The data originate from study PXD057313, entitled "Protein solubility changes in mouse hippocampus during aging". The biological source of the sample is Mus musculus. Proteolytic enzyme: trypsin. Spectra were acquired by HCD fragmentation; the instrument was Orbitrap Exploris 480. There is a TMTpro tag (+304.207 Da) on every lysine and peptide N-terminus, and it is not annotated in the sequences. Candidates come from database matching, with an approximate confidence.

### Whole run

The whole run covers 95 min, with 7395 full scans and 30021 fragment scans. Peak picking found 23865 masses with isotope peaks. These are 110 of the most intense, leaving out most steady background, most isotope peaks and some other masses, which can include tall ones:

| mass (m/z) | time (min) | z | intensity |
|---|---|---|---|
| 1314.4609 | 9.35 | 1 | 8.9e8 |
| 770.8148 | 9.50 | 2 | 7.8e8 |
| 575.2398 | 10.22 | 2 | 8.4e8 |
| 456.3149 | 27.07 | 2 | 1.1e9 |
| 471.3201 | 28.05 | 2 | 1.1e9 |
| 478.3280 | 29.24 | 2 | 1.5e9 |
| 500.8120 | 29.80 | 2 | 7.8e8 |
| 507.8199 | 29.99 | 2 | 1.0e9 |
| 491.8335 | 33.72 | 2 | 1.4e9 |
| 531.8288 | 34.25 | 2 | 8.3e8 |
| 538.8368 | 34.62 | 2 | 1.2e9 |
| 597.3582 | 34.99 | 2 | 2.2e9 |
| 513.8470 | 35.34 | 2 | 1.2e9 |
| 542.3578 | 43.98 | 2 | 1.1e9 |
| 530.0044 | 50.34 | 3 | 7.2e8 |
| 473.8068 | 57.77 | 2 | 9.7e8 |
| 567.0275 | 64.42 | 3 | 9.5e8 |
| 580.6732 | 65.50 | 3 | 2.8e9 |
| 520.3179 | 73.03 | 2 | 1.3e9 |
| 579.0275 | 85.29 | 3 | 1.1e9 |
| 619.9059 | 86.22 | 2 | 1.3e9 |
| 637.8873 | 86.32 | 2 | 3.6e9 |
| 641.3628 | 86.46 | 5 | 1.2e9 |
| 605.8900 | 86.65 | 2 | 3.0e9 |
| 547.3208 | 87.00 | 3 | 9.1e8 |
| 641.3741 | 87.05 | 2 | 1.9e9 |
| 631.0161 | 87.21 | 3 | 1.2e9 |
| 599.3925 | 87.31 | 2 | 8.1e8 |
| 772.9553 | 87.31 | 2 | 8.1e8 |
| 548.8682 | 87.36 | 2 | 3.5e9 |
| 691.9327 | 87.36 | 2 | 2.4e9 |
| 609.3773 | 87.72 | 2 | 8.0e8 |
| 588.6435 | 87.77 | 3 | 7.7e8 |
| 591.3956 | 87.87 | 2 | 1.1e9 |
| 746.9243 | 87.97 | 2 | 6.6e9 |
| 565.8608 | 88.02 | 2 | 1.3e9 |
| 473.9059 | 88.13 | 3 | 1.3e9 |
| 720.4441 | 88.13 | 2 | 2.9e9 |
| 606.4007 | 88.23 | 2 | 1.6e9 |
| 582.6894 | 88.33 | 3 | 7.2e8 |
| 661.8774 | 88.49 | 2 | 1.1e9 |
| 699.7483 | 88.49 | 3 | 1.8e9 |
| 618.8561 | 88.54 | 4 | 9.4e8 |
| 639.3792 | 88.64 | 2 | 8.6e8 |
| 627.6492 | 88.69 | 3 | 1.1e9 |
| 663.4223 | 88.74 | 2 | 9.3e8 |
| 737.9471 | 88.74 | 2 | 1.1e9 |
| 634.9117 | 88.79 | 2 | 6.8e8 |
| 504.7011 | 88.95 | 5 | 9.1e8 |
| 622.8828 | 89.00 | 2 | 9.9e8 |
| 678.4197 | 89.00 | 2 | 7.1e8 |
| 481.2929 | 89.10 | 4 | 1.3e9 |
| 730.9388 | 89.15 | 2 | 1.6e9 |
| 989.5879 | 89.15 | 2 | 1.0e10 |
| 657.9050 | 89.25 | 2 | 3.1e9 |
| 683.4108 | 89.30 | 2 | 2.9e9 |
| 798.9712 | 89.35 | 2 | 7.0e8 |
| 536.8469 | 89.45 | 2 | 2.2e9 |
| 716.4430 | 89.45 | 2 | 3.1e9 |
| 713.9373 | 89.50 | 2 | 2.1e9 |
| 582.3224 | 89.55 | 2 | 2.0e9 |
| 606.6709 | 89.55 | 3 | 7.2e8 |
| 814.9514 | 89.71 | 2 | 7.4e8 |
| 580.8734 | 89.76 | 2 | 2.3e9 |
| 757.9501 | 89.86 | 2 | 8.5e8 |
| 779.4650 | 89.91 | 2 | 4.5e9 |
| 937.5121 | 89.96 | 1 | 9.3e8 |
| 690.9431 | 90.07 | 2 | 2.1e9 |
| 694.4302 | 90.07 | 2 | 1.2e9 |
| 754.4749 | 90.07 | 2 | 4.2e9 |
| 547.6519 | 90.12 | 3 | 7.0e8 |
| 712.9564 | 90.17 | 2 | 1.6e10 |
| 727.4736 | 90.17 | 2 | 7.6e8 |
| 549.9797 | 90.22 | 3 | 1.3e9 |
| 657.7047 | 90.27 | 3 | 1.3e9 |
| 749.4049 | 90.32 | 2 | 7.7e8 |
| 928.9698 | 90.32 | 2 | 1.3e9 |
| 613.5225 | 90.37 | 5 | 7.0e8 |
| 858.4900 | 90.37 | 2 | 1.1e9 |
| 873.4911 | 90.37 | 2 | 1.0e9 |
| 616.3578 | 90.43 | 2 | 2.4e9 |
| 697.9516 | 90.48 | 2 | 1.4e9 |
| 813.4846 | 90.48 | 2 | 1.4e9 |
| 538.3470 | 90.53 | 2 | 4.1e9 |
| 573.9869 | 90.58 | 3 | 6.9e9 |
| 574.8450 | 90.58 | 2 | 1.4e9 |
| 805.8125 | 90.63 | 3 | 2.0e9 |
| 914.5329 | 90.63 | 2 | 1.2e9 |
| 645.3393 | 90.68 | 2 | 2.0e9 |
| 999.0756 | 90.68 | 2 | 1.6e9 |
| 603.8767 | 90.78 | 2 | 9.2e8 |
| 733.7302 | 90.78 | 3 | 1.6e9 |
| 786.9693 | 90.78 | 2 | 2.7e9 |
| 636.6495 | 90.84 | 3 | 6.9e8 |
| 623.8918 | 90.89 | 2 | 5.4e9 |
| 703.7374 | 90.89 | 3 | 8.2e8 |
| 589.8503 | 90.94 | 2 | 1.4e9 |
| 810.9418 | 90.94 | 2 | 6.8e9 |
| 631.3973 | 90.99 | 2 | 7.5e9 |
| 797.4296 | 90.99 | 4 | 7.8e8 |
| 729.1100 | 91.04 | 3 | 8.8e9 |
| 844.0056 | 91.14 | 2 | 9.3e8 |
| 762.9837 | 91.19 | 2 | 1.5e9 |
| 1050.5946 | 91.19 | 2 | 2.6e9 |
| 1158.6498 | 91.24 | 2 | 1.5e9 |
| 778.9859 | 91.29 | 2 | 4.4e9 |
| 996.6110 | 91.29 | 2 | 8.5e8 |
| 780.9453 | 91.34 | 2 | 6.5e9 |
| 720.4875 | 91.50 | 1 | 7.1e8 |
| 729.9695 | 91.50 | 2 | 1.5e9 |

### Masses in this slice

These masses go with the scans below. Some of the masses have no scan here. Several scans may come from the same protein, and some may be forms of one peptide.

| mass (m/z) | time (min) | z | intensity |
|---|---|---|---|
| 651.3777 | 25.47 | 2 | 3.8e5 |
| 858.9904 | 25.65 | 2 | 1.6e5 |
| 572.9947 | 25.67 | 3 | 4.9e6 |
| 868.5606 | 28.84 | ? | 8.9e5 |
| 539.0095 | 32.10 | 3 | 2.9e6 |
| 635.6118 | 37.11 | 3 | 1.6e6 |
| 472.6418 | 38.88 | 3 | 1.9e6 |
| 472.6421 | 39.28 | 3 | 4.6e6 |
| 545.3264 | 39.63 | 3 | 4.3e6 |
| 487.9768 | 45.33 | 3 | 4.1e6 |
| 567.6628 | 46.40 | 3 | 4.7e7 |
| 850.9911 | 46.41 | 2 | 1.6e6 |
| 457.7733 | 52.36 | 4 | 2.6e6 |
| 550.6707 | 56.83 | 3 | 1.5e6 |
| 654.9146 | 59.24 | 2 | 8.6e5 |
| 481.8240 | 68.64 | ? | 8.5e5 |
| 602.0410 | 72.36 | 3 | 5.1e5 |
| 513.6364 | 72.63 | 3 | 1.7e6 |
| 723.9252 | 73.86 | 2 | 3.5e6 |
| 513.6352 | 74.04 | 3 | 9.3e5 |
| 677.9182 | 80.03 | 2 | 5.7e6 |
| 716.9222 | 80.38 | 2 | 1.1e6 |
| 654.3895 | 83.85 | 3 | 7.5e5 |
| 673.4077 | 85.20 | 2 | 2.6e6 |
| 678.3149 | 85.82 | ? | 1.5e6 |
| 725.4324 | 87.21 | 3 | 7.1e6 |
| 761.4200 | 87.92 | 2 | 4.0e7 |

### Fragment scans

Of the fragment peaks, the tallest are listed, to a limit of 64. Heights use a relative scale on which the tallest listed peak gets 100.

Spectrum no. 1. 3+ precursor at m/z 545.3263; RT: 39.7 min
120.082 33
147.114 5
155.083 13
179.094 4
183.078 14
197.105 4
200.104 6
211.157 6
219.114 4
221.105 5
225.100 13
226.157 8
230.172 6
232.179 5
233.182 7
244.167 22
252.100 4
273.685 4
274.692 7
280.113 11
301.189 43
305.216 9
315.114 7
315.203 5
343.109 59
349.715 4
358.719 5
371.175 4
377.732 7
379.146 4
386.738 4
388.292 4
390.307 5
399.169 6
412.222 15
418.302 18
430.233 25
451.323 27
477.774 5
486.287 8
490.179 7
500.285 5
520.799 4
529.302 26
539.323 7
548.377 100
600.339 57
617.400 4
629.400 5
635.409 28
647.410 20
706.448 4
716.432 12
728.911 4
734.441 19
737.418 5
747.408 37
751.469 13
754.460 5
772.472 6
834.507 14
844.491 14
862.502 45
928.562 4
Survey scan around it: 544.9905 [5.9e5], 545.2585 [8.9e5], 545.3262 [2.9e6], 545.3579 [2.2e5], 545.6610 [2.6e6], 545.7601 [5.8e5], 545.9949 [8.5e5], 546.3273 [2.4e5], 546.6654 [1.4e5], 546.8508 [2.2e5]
Annotated peaks: 548.377 y2, 862.502 b5, 635.409 y3, 451.323 y1, 647.410 b3, 734.441 b4, 418.302 b1, 834.507 a5, 844.491 b5-H2O, 716.432 b4-H2O, 305.216 cleaved tag, 377.732 y4-H2O(2+), 274.692 y2(2+), 539.323 p-H2O(3+), 772.472 y4, 500.285 b6(2+), 629.400 b3-H2O, 754.460 y4-H2O, 390.307 a1, 706.448 a4, 386.738 y4(2+), 617.400 y3-H2O
Proposed sequence: LQTSQHSPK
Conf.: 0.99

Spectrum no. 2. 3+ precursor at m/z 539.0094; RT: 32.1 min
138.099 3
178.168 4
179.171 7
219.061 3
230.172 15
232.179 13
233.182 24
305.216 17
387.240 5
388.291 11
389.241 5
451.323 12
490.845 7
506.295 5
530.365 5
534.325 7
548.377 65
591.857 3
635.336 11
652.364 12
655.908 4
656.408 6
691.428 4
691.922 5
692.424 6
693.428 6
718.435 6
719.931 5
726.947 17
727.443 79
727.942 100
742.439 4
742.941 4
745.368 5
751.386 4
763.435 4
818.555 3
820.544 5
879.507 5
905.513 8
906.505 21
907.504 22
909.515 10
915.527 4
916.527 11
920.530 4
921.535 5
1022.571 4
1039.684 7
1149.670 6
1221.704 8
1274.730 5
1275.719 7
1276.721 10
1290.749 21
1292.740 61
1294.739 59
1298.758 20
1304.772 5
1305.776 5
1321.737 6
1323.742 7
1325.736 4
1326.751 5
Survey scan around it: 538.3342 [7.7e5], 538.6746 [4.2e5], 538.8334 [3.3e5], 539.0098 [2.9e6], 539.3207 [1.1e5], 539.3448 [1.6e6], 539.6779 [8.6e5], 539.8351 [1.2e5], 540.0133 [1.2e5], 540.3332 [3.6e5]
Annotated peaks: 548.377 y2, 305.216 cleaved tag, 451.323 y1, 635.336 b4, 534.325 b5(2+), 490.845 y3(2+), 530.365 y2-H2O, 506.295 b3
Proposed sequence: GGSEKPK
Conf.: 0.90

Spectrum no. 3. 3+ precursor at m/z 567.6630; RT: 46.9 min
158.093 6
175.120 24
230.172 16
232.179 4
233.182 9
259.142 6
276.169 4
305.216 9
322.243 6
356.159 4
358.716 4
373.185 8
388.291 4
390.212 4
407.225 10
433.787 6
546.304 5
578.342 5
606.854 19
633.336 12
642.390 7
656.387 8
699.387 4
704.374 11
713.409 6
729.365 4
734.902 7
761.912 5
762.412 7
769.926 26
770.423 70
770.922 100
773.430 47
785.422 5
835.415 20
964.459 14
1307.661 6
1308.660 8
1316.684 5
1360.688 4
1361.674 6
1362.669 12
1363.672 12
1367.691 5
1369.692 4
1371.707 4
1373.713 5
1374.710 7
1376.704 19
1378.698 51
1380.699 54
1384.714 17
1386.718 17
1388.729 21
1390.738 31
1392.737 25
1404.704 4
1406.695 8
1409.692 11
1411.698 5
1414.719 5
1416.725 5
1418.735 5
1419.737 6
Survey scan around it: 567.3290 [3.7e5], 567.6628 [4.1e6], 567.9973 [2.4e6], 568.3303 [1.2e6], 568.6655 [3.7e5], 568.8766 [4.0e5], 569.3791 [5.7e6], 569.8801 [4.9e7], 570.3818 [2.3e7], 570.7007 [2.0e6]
Annotated peaks: 175.120 y1, 835.415 y8, 606.854 b6(2+), 964.459 y9, 633.336 y6, 704.374 y7, 305.216 cleaved tag, 656.387 b7(2+), 373.185 y3-NH3, 713.409 b8(2+), 433.787 b2(2+), 158.093 y1-NH3, 259.142 y2-NH3, 546.304 y5, 578.342 b5(2+), 276.169 y2, 390.212 y3
Proposed sequence: KEMASGVNTR
Conf.: 0.99

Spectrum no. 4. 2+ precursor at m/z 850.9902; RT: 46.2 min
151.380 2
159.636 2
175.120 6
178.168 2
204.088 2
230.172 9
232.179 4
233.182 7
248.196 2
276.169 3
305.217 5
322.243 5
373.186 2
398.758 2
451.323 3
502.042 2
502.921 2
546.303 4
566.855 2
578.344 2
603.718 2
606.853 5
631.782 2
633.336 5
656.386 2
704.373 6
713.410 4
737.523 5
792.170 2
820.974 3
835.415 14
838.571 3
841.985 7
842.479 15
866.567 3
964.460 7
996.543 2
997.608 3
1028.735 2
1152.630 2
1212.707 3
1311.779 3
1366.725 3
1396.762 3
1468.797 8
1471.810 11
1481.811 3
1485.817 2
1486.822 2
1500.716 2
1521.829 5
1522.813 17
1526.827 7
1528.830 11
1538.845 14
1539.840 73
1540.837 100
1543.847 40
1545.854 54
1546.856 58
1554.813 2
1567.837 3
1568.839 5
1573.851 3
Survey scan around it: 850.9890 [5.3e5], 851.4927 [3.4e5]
The same neutral mass as scan 3, in a different charge state. Shared peaks include that scan's b8(2+), y1, y2, y5, y6, y7, y8 and y9.
Annotated peaks: 842.479 p-NH3(2+), 835.415 y8, 964.460 y9, 841.985 p-H2O(2+), 175.120 y1, 704.373 y7, 305.217 cleaved tag, 606.853 b6(2+), 737.523 b1, 633.336 y6, 546.303 y5, 713.410 b8(2+), 866.567 b2, 1212.707 b6, 997.608 b3, 276.169 y2, 1311.779 b7, 838.571 a2, 656.386 b7(2+), 578.344 b5(2+), 373.186 y3-NH3
Proposed sequence: KEMASGVNTR
Conf.: 0.99

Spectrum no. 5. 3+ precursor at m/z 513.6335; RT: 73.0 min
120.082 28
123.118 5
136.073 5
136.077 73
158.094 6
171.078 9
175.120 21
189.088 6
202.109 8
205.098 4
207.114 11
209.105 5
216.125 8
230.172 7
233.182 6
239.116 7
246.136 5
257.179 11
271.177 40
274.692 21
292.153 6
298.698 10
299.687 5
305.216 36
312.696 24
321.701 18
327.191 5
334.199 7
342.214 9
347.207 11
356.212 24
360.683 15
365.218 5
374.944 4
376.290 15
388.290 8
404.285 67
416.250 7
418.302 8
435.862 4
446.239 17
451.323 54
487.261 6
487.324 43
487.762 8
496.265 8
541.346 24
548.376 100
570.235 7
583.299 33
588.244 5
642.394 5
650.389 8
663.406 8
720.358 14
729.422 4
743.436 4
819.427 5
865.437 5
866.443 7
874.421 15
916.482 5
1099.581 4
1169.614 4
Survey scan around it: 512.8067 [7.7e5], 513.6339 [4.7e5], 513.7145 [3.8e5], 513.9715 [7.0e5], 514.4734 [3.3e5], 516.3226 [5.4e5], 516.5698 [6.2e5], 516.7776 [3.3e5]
Annotated peaks: 548.376 y2, 404.285 b1, 451.323 y1, 271.177 b2(2+), 305.216 cleaved tag, 120.082 imm F, 356.212 b4-H2O(2+), 541.346 b2, 312.696 b3-H2O(2+), 274.692 y2(2+), 321.701 b3(2+), 376.290 a1, 171.078 internal-TS-H2O, 663.406 y3, 496.265 b6(2+), 239.116 internal-HT, 189.088 internal-TS, 487.261 b6-H2O(2+), 365.218 b4(2+), 642.394 b3, 729.422 b4
Proposed sequence: VHTSFDPK
Conf.: 0.90

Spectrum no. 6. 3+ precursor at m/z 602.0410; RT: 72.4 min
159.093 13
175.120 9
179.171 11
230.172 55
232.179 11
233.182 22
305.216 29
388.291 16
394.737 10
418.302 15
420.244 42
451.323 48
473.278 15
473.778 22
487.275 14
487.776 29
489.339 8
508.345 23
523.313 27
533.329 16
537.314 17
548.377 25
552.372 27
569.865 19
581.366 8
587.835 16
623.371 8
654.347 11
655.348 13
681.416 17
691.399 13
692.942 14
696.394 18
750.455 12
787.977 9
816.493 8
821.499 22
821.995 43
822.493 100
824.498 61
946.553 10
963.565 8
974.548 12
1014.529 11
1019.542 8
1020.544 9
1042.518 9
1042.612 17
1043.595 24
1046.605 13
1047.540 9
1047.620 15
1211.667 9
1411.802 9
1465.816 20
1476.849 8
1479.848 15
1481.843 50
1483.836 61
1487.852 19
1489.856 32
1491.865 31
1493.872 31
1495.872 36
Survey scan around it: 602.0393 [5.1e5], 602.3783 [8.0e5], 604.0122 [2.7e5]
Annotated peaks: 451.323 y1, 420.244 b1, 305.216 cleaved tag, 552.372 y2, 681.416 y3, 533.329 b2, 692.942 y7(2+), 691.399 b4
Proposed sequence: DLSAKETK
Conf.: 0.90

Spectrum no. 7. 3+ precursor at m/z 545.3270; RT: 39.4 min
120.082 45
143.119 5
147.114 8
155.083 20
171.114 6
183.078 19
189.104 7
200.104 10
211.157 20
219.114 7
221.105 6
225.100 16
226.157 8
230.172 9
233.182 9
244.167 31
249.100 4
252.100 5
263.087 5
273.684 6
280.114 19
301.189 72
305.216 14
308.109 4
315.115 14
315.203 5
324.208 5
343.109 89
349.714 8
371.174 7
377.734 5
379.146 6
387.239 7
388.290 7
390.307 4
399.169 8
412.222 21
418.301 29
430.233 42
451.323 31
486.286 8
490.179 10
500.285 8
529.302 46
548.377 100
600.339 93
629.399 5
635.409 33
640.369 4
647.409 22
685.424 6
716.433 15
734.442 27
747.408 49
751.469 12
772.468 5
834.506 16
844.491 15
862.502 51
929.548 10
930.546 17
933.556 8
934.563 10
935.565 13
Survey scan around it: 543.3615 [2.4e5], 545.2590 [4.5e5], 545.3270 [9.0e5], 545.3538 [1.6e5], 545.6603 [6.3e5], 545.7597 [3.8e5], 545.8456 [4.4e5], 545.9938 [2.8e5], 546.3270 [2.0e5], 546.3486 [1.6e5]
Same precursor as scan 1 and at about the same time. Shared peaks include scan 1's b3, b4, b5, b6(2+), y1, y2, y3 and y4.
Annotated peaks: 548.377 y2, 862.502 b5, 635.409 y3, 451.323 y1, 418.301 b1, 734.442 b4, 647.409 b3, 834.506 a5, 716.433 b4-H2O, 844.491 b5-H2O, 305.216 cleaved tag, 500.285 b6(2+), 772.468 y4, 629.399 b3-H2O, 377.734 y4-H2O(2+), 390.307 a1
Proposed sequence: LQTSQHSPK
Conf.: 0.99

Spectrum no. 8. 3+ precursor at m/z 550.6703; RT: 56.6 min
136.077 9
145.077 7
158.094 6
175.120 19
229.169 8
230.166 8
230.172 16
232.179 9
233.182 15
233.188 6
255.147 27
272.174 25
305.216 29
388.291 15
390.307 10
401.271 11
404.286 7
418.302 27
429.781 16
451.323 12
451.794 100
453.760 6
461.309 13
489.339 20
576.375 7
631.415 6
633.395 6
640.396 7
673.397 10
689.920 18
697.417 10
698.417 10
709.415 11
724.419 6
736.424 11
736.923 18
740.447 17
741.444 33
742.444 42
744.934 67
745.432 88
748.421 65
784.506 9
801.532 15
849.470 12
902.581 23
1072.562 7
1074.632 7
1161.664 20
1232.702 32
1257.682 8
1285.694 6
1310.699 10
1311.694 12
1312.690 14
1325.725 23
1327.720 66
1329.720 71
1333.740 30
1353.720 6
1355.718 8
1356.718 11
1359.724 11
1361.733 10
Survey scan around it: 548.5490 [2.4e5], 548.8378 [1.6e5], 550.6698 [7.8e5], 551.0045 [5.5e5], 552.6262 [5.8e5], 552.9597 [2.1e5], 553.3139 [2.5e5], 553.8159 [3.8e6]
Annotated peaks: 451.794 y5(2+), 748.421 b5, 1232.702 y9, 305.216 cleaved tag, 418.302 b1, 255.147 y2-NH3, 272.174 y2, 902.581 y5, 489.339 b2, 1161.664 y8, 175.120 y1, 689.920 b8(2+), 801.532 y4, 849.470 b6, 401.271 y4(2+), 390.307 a1, 784.506 y4-NH3, 576.375 b3, 1074.632 y7, 633.395 b4, 631.415 internal-TPK, 158.094 y1-NH3
Proposed sequence: LASGDTPKPR
Conf.: 0.99

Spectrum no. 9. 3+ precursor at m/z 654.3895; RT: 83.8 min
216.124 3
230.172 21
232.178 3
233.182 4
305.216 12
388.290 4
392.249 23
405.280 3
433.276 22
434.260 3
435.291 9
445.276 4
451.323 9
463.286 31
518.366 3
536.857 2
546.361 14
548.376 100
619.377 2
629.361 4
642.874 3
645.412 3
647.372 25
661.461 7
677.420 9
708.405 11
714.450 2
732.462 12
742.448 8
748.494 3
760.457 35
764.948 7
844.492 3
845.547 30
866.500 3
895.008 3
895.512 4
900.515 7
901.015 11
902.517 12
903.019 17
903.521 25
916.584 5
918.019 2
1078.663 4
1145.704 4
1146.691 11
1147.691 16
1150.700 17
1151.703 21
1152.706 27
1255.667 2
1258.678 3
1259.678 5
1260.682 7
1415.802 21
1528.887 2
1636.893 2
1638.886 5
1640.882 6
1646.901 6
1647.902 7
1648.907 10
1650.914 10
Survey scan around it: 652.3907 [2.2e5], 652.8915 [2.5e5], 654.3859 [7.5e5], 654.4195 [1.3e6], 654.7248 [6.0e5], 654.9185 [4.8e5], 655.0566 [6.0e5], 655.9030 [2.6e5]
Annotated peaks: 433.276 b1, 1415.802 y11, 546.361 b2, 305.216 cleaved tag, 708.405 y11(2+), 677.420 y3, 451.323 y1, 764.948 y12(2+), 405.280 a1, 518.366 a2, 844.492 b6, 642.874 b10(2+), 1528.887 y12
Proposed sequence: QLPSGGLNGRPEK
Conf.: 0.85
Competing matches: anything else (0.15)

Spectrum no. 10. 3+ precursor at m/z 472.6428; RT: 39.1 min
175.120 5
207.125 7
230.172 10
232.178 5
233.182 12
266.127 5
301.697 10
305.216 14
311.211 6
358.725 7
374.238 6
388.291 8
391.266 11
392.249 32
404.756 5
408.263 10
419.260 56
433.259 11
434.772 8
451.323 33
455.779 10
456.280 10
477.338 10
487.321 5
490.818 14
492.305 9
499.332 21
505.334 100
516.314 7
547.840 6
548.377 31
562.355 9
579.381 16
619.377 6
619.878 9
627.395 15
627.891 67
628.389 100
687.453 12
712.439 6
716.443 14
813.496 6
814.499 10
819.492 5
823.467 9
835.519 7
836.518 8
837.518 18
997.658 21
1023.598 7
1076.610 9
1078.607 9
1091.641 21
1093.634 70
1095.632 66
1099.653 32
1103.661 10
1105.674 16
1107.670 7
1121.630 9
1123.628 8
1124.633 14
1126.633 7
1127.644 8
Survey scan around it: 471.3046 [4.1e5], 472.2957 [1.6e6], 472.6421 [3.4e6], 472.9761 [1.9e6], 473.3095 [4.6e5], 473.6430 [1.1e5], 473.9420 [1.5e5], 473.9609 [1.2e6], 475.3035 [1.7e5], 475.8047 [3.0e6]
Annotated peaks: 419.260 b1, 451.323 y1, 548.377 y2, 997.658 y6, 499.332 y6(2+), 490.818 y6-NH3(2+), 305.216 cleaved tag, 687.453 y3-NH3, 391.266 a1, 434.772 b5(2+), 516.314 b2, 712.439 b4
Proposed sequence: NPPVRPK
Conf.: 0.98

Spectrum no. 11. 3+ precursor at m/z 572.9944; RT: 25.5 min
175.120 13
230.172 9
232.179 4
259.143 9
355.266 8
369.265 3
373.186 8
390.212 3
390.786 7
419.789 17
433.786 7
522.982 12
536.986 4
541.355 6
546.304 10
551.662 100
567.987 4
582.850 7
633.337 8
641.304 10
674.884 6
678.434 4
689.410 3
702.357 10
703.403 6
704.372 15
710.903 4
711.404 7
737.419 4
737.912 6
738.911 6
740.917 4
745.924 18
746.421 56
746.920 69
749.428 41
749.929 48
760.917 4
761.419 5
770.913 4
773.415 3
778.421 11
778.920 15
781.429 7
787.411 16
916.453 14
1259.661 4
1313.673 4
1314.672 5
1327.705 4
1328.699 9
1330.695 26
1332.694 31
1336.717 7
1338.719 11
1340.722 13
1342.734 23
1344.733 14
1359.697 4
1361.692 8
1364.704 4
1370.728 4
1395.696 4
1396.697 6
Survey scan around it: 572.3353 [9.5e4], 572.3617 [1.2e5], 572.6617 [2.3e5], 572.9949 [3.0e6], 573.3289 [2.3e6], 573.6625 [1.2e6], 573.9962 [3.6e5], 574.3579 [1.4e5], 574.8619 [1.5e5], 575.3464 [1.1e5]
Relative to scan 3, the neutral mass is about 15.99 Da heavier. Shared peaks include that scan's b2(2+), y1, y3, y5, y6 and y7.
Annotated peaks: 551.662 p-CH4SO(3+), 787.411 y8-CH4SO, 704.372 y7, 916.453 y9-CH4SO, 175.120 y1, 546.304 y5, 259.143 y2-NH3, 373.186 y3-NH3, 633.337 y6, 433.786 b2(2+), 390.212 y3, 369.265 b1(2+)
Proposed sequence: KEM(+15.99)ASGVNTR
Conf.: 0.90

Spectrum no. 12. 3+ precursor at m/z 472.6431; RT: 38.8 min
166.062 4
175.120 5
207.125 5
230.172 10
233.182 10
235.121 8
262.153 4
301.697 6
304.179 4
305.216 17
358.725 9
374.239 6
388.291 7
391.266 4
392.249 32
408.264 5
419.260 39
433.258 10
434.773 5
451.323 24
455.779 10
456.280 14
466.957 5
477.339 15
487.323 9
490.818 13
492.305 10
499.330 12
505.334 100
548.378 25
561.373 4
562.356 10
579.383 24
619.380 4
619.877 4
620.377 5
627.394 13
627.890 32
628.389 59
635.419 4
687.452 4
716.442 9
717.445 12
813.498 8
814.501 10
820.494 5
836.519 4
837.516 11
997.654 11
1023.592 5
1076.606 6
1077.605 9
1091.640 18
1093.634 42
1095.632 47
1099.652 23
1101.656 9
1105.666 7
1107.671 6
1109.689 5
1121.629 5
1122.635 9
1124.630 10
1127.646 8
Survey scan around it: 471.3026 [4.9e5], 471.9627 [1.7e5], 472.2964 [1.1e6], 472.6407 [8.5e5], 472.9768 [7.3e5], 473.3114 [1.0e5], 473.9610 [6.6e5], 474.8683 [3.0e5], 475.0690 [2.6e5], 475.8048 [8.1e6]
The same precursor as scan 10 and at about the same time. Recurring here: that scan's b1, b5(2+), y1, y2, y6 and y6(2+).
Annotated peaks: 419.260 b1, 548.378 y2, 451.323 y1, 305.216 cleaved tag, 490.818 y6-NH3(2+), 499.330 y6(2+), 997.654 y6, 434.773 b5(2+), 391.266 a1, 687.452 y3-NH3
Proposed sequence: NPPVRPK
Conf.: 0.85
Competing matches: anything else (0.15)

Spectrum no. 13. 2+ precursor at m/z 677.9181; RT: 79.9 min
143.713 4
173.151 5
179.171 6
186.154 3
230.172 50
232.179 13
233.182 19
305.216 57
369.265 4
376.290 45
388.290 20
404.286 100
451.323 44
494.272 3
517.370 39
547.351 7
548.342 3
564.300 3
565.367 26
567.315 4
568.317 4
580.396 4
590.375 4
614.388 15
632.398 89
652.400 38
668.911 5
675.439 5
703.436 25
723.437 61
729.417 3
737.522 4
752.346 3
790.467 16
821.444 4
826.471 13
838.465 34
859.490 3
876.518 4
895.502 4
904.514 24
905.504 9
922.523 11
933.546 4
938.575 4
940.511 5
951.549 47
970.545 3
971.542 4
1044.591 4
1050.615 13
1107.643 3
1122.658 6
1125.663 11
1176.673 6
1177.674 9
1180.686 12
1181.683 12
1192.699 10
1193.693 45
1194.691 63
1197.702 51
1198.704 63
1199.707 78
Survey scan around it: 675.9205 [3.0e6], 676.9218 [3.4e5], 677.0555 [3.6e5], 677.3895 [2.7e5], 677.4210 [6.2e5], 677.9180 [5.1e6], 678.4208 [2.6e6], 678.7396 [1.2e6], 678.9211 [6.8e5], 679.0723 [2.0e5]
Annotated peaks: 404.286 b1, 632.398 b3, 723.437 y4, 305.216 cleaved tag, 951.549 y6, 376.290 a1, 451.323 y1, 517.370 b2, 652.400 y3, 838.465 y5, 565.367 y2, 703.436 b4, 904.514 b6, 790.467 b5, 614.388 b3-H2O, 668.911 p-H2O(2+), 675.439 a4, 933.546 y6-H2O, 876.518 a6, 821.444 y5-NH3, 548.342 y2-NH3
Proposed sequence: VLDASNK
Conf.: 0.99

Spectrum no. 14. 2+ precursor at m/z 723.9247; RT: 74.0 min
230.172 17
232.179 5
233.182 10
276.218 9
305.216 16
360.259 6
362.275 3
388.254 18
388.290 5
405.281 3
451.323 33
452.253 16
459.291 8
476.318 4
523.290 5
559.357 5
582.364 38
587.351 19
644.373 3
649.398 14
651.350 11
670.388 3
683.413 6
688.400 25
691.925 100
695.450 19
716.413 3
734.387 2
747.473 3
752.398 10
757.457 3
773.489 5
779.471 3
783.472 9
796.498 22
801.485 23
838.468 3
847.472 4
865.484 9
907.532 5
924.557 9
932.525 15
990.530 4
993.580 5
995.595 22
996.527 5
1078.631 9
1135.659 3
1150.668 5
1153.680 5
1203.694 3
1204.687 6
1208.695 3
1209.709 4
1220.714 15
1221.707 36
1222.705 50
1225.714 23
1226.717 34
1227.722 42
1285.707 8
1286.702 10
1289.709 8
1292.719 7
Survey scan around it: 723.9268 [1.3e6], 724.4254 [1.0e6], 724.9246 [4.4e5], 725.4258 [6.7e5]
Annotated peaks: 691.925 p-CH4SO(2+), 582.364 y2, 451.323 y1, 688.400 b4-CH4SO, 801.485 b5-CH4SO, 995.595 y6, 796.498 y4, 587.351 b3-CH4SO, 695.450 y3, 305.216 cleaved tag, 452.253 b1, 932.525 b6-CH4SO, 651.350 b3, 752.398 b4, 924.557 y5, 865.484 b5, 459.291 b2-CH4SO, 523.290 b2, 907.532 y5-NH3, 996.527 b6, 847.472 b5-H2O, 779.471 y4-NH3, 734.387 b4-H2O
Proposed sequence: M(+15.99)AQTIMK
Conf.: 0.99

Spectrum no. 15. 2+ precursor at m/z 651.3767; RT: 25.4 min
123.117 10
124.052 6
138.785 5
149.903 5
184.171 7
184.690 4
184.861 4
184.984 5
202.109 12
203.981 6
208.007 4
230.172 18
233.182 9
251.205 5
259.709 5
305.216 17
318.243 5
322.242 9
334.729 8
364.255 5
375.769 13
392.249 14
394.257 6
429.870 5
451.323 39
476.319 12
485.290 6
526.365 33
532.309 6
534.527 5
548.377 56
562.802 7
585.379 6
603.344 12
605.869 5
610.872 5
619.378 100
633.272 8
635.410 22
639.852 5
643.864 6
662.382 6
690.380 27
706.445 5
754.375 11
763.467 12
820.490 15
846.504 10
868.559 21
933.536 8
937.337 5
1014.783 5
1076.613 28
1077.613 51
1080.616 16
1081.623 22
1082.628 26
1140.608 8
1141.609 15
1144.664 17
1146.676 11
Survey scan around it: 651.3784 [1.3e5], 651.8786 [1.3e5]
Annotated peaks: 619.378 p-CH4SO(2+), 548.377 y2, 451.323 y1, 690.380 b5-CH4SO, 635.410 y3, 305.216 cleaved tag, 392.249 b1, 603.344 b4-CH4SO, 763.467 y5, 754.375 b5, 846.504 y6-CH4SO, 532.309 b3-CH4SO, 364.255 a1, 706.445 y4
Proposed sequence: SM(+15.99)GASPK
Conf.: 0.99

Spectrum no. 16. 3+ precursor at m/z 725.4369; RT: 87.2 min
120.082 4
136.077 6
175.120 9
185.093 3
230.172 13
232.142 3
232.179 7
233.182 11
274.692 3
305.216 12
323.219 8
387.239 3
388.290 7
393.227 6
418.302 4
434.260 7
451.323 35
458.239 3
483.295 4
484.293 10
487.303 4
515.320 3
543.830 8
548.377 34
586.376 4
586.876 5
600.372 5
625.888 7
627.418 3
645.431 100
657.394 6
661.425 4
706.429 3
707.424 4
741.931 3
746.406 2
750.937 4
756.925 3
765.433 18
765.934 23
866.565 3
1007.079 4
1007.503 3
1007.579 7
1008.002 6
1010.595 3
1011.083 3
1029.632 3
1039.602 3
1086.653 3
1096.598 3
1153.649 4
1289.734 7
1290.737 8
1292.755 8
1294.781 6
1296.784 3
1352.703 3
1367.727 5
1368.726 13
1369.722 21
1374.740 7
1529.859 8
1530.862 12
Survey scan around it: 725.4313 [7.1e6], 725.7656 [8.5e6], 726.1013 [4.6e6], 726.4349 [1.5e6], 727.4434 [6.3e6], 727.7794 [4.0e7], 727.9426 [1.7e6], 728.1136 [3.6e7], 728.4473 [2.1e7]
Annotated peaks: 645.431 y3, 451.323 y1, 548.377 y2, 765.934 b8(2+) M+1, 765.433 b8(2+), 1530.862 b8 M+1, 305.216 cleaved tag, 323.219 y3(2+), 543.830 b4(2+), 1529.859 b8, 434.260 b1, 657.394 b6(2+), 136.077 imm Y, 600.372 b5(2+), 515.320 b3(2+), 1086.653 b4, 627.418 y3-H2O, 1029.632 b3, 274.692 y2(2+), 756.925 b8-NH3(2+), 866.565 b2
Proposed sequence: EKYGINTDPPK
Conf.: 0.90

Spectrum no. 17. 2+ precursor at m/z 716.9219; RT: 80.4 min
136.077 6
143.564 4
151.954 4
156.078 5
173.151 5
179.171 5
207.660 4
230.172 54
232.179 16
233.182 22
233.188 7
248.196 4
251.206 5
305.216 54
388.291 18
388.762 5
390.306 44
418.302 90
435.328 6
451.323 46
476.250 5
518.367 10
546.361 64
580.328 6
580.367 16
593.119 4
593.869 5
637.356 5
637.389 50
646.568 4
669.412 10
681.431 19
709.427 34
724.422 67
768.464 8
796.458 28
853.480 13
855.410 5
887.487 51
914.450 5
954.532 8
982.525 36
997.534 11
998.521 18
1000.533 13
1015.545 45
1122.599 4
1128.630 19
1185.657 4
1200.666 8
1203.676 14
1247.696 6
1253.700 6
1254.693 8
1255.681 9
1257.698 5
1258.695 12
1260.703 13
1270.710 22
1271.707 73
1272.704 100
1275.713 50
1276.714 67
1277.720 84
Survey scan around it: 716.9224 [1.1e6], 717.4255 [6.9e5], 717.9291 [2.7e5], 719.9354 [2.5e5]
Annotated peaks: 418.302 b1, 724.422 y4, 546.361 b2, 305.216 cleaved tag, 887.487 y5, 637.389 y3, 451.323 y1, 1015.545 y6, 390.306 a1, 982.525 b6, 709.427 b3, 796.458 b4, 681.431 a3, 998.521 y6-NH3, 580.367 y2, 853.480 b5, 997.534 y6-H2O, 518.367 a2, 954.532 a6, 768.464 a4, 136.077 imm Y
Proposed sequence: LQYSGEK
Conf.: 0.99

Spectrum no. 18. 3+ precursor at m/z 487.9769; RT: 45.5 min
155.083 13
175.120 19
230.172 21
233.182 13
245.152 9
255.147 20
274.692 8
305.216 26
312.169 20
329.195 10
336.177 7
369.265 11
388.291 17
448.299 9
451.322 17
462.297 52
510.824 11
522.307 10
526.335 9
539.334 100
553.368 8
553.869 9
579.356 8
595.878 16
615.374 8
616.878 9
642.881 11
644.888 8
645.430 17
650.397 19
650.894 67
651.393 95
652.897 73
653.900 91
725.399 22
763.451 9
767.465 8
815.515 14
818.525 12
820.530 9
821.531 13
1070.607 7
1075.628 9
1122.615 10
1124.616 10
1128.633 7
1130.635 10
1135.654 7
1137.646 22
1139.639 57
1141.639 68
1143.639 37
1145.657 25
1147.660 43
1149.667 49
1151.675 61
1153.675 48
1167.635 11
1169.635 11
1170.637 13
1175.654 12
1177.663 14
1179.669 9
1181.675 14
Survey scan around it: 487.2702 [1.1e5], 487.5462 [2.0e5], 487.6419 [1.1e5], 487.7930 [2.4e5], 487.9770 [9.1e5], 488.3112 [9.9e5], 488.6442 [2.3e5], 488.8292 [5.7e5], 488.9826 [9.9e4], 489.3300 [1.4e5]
Annotated peaks: 539.334 y5, 462.297 b3(2+), 305.216 cleaved tag, 725.399 y7, 312.169 y3-NH3, 255.147 y2-NH3, 175.120 y1, 595.878 b6(2+), 510.824 b4(2+), 369.265 b1(2+), 522.307 y5-NH3, 329.195 y3
Proposed sequence: KGEPLGPR
Conf.: 0.99

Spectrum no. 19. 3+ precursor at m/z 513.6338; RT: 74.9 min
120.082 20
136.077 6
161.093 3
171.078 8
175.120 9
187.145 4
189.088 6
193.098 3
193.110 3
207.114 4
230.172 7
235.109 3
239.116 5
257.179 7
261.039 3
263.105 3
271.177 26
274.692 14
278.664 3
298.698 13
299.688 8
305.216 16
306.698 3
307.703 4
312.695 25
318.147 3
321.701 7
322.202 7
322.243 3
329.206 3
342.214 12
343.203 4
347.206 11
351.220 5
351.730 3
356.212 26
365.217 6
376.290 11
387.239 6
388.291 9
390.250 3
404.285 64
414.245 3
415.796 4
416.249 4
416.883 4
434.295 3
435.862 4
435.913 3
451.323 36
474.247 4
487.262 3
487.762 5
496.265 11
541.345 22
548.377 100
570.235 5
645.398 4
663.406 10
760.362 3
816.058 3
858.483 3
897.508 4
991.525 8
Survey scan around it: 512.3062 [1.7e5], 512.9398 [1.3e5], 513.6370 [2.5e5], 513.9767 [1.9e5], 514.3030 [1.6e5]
Same precursor as scan 5, but 2 min later. The peaks in common include scan 5's b2(2+), b3(2+), b4(2+), b6(2+), y1, y2, y2(2+) and y3.
Annotated peaks: 548.377 y2, 404.285 b1, 451.323 y1, 271.177 b2(2+), 356.212 b4-H2O(2+), 312.695 b3-H2O(2+), 541.345 b2, 120.082 imm F, 305.216 cleaved tag, 274.692 y2(2+), 376.290 a1, 496.265 b6(2+), 663.406 y3, 171.078 internal-TS-H2O, 991.525 b6, 321.701 b3(2+), 365.217 b4(2+), 189.088 internal-TS, 239.116 internal-HT, 207.114 internal-SF-CO, 897.508 y5, 645.398 y3-H2O, 263.105 internal-FD, 858.483 b5-H2O, 161.093 internal-TS-CO, 434.295 y1-NH3, 487.262 b6-H2O(2+), 235.109 internal-SF
Proposed sequence: VHTSFDPK
Conf.: 0.99

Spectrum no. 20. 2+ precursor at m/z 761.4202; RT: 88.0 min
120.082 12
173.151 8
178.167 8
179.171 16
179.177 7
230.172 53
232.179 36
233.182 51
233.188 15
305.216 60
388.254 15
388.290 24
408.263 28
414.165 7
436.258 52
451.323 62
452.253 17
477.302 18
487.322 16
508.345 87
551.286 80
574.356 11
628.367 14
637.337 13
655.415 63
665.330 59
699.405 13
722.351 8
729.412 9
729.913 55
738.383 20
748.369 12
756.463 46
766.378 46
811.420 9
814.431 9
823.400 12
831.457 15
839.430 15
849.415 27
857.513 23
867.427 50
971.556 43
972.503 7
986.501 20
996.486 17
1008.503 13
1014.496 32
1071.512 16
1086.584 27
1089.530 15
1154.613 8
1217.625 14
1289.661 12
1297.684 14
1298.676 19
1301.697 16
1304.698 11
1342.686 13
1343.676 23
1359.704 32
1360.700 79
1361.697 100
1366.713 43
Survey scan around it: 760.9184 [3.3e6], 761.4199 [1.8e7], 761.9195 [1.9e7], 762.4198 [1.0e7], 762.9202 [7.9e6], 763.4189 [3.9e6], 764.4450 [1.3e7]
Annotated peaks: 508.345 y2, 551.286 b2, 655.415 y3, 451.323 y1, 305.216 cleaved tag, 665.330 b3, 436.258 b1, 867.427 b5, 766.378 b4, 756.463 y4, 971.556 y6, 1014.496 b6, 408.263 a1, 849.415 b5-H2O, 1086.584 y7, 857.513 y5, 738.383 a4, 986.501 a6, 996.486 b6-H2O, 1071.512 b7, 839.430 a5, 637.337 a3, 120.082 imm F, 748.369 b4-H2O
Proposed sequence: MDNTTFGK
Conf.: 0.99

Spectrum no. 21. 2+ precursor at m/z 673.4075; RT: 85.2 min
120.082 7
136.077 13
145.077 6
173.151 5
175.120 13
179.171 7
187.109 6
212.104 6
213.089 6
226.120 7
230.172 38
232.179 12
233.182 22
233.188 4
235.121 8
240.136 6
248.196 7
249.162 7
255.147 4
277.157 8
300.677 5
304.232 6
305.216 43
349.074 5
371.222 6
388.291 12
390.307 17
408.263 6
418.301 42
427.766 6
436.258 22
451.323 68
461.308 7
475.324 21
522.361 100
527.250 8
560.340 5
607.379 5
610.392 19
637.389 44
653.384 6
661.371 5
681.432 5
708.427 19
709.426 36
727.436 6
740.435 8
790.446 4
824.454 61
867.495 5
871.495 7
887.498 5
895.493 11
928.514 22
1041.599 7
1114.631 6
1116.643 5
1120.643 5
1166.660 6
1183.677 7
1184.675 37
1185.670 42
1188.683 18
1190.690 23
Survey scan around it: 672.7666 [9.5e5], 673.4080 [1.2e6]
Annotated peaks: 522.361 y2, 451.323 y1, 824.454 b5, 305.216 cleaved tag, 418.301 b1, 928.514 y6, 475.324 b2, 390.307 a1, 136.077 imm Y, 895.493 b6, 871.495 y5, 867.495 a6
Proposed sequence: LGGEYAK
Conf.: 0.60
Competing matches: anything else (0.40)

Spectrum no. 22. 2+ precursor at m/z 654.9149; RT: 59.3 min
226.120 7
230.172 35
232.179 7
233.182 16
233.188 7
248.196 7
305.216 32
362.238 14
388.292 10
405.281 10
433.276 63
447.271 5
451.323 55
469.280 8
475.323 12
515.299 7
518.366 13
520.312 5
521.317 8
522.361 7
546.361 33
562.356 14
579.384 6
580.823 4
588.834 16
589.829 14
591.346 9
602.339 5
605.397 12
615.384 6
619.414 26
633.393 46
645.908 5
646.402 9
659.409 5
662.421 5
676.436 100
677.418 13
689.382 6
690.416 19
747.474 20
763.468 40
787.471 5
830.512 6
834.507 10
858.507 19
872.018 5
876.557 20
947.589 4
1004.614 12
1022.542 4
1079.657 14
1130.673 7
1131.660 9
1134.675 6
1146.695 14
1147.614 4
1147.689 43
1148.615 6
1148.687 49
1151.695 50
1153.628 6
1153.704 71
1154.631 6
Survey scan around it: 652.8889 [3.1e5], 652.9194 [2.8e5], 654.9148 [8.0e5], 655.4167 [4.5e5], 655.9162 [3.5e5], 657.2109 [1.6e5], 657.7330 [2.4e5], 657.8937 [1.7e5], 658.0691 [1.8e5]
Annotated peaks: 451.323 y1, 305.216 cleaved tag, 619.414 y3, 747.474 y4, 690.416 b4, 858.507 b6, 562.356 b3, 362.238 b1, 475.323 b2, 834.507 y5, 646.402 p-NH3(2+), 522.361 y2, 830.512 a6, 787.471 b5, 662.421 a4, 645.908 p-H2O(2+), 947.589 y6
Proposed sequence: GLSQPAK
Conf.: 0.95

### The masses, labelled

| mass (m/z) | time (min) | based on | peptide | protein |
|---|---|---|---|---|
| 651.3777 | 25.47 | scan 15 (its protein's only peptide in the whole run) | SM(+15.99)GASPK | Hecw2 (rests on one peptide) |
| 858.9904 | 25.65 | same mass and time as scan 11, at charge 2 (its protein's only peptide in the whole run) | KEM(+15.99)ASGVNTR | Atp6v0a1 (rests on one peptide) |
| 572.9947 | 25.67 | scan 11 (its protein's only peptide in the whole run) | KEM(+15.99)ASGVNTR | Atp6v0a1 (rests on one peptide) |
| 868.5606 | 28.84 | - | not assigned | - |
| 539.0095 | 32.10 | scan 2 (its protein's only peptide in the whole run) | GGSEKPK | Ubtf (rests on one peptide) |
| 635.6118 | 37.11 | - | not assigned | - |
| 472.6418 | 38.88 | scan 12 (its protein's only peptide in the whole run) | NPPVRPK | Peak1 (rests on one peptide) |
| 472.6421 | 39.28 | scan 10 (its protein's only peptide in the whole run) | NPPVRPK | Peak1 (rests on one peptide) |
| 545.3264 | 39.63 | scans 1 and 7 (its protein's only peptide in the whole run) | LQTSQHSPK | Iqsec3 (rests on one peptide) |
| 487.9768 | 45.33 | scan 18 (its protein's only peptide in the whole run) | KGEPLGPR | Arfgef3 (rests on one peptide) |
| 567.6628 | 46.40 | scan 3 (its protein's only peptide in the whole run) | KEMASGVNTR | Atp6v0a1 (rests on one peptide) |
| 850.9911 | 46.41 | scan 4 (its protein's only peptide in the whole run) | KEMASGVNTR | Atp6v0a1 (rests on one peptide) |
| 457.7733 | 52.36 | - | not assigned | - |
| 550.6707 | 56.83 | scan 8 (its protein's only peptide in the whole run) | LASGDTPKPR | Cgnl1 (rests on one peptide) |
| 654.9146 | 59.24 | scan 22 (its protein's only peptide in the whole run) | GLSQPAK | Micall2 (rests on one peptide) |
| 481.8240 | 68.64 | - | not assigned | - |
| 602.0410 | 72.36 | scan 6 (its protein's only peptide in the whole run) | DLSAKETK | Pvalb (rests on one peptide) |
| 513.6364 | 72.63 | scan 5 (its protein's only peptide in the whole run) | VHTSFDPK | Pak6 (rests on one peptide) |
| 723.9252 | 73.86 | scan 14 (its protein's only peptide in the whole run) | M(+15.99)AQTIMK | Atp6v1d (rests on one peptide) |
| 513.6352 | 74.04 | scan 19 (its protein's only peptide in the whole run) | VHTSFDPK | Pak6 (rests on one peptide) |
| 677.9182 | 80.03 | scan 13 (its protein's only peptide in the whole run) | VLDASNK | Arhgef9 (rests on one peptide) |
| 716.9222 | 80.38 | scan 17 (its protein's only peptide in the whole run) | LQYSGEK | Clstn3 (rests on one peptide) |
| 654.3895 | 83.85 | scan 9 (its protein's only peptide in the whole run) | QLPSGGLNGRPEK | Rabggtb (rests on one peptide) |
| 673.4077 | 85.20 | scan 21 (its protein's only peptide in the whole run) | LGGEYAK (uncertain) | Sirt1, if the peptide is right (rests on one peptide) |
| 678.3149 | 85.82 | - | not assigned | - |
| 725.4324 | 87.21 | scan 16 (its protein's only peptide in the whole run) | EKYGINTDPPK | Sf3b6 (rests on one peptide) |
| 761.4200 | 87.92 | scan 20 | MDNTTFGK | Tanc2 |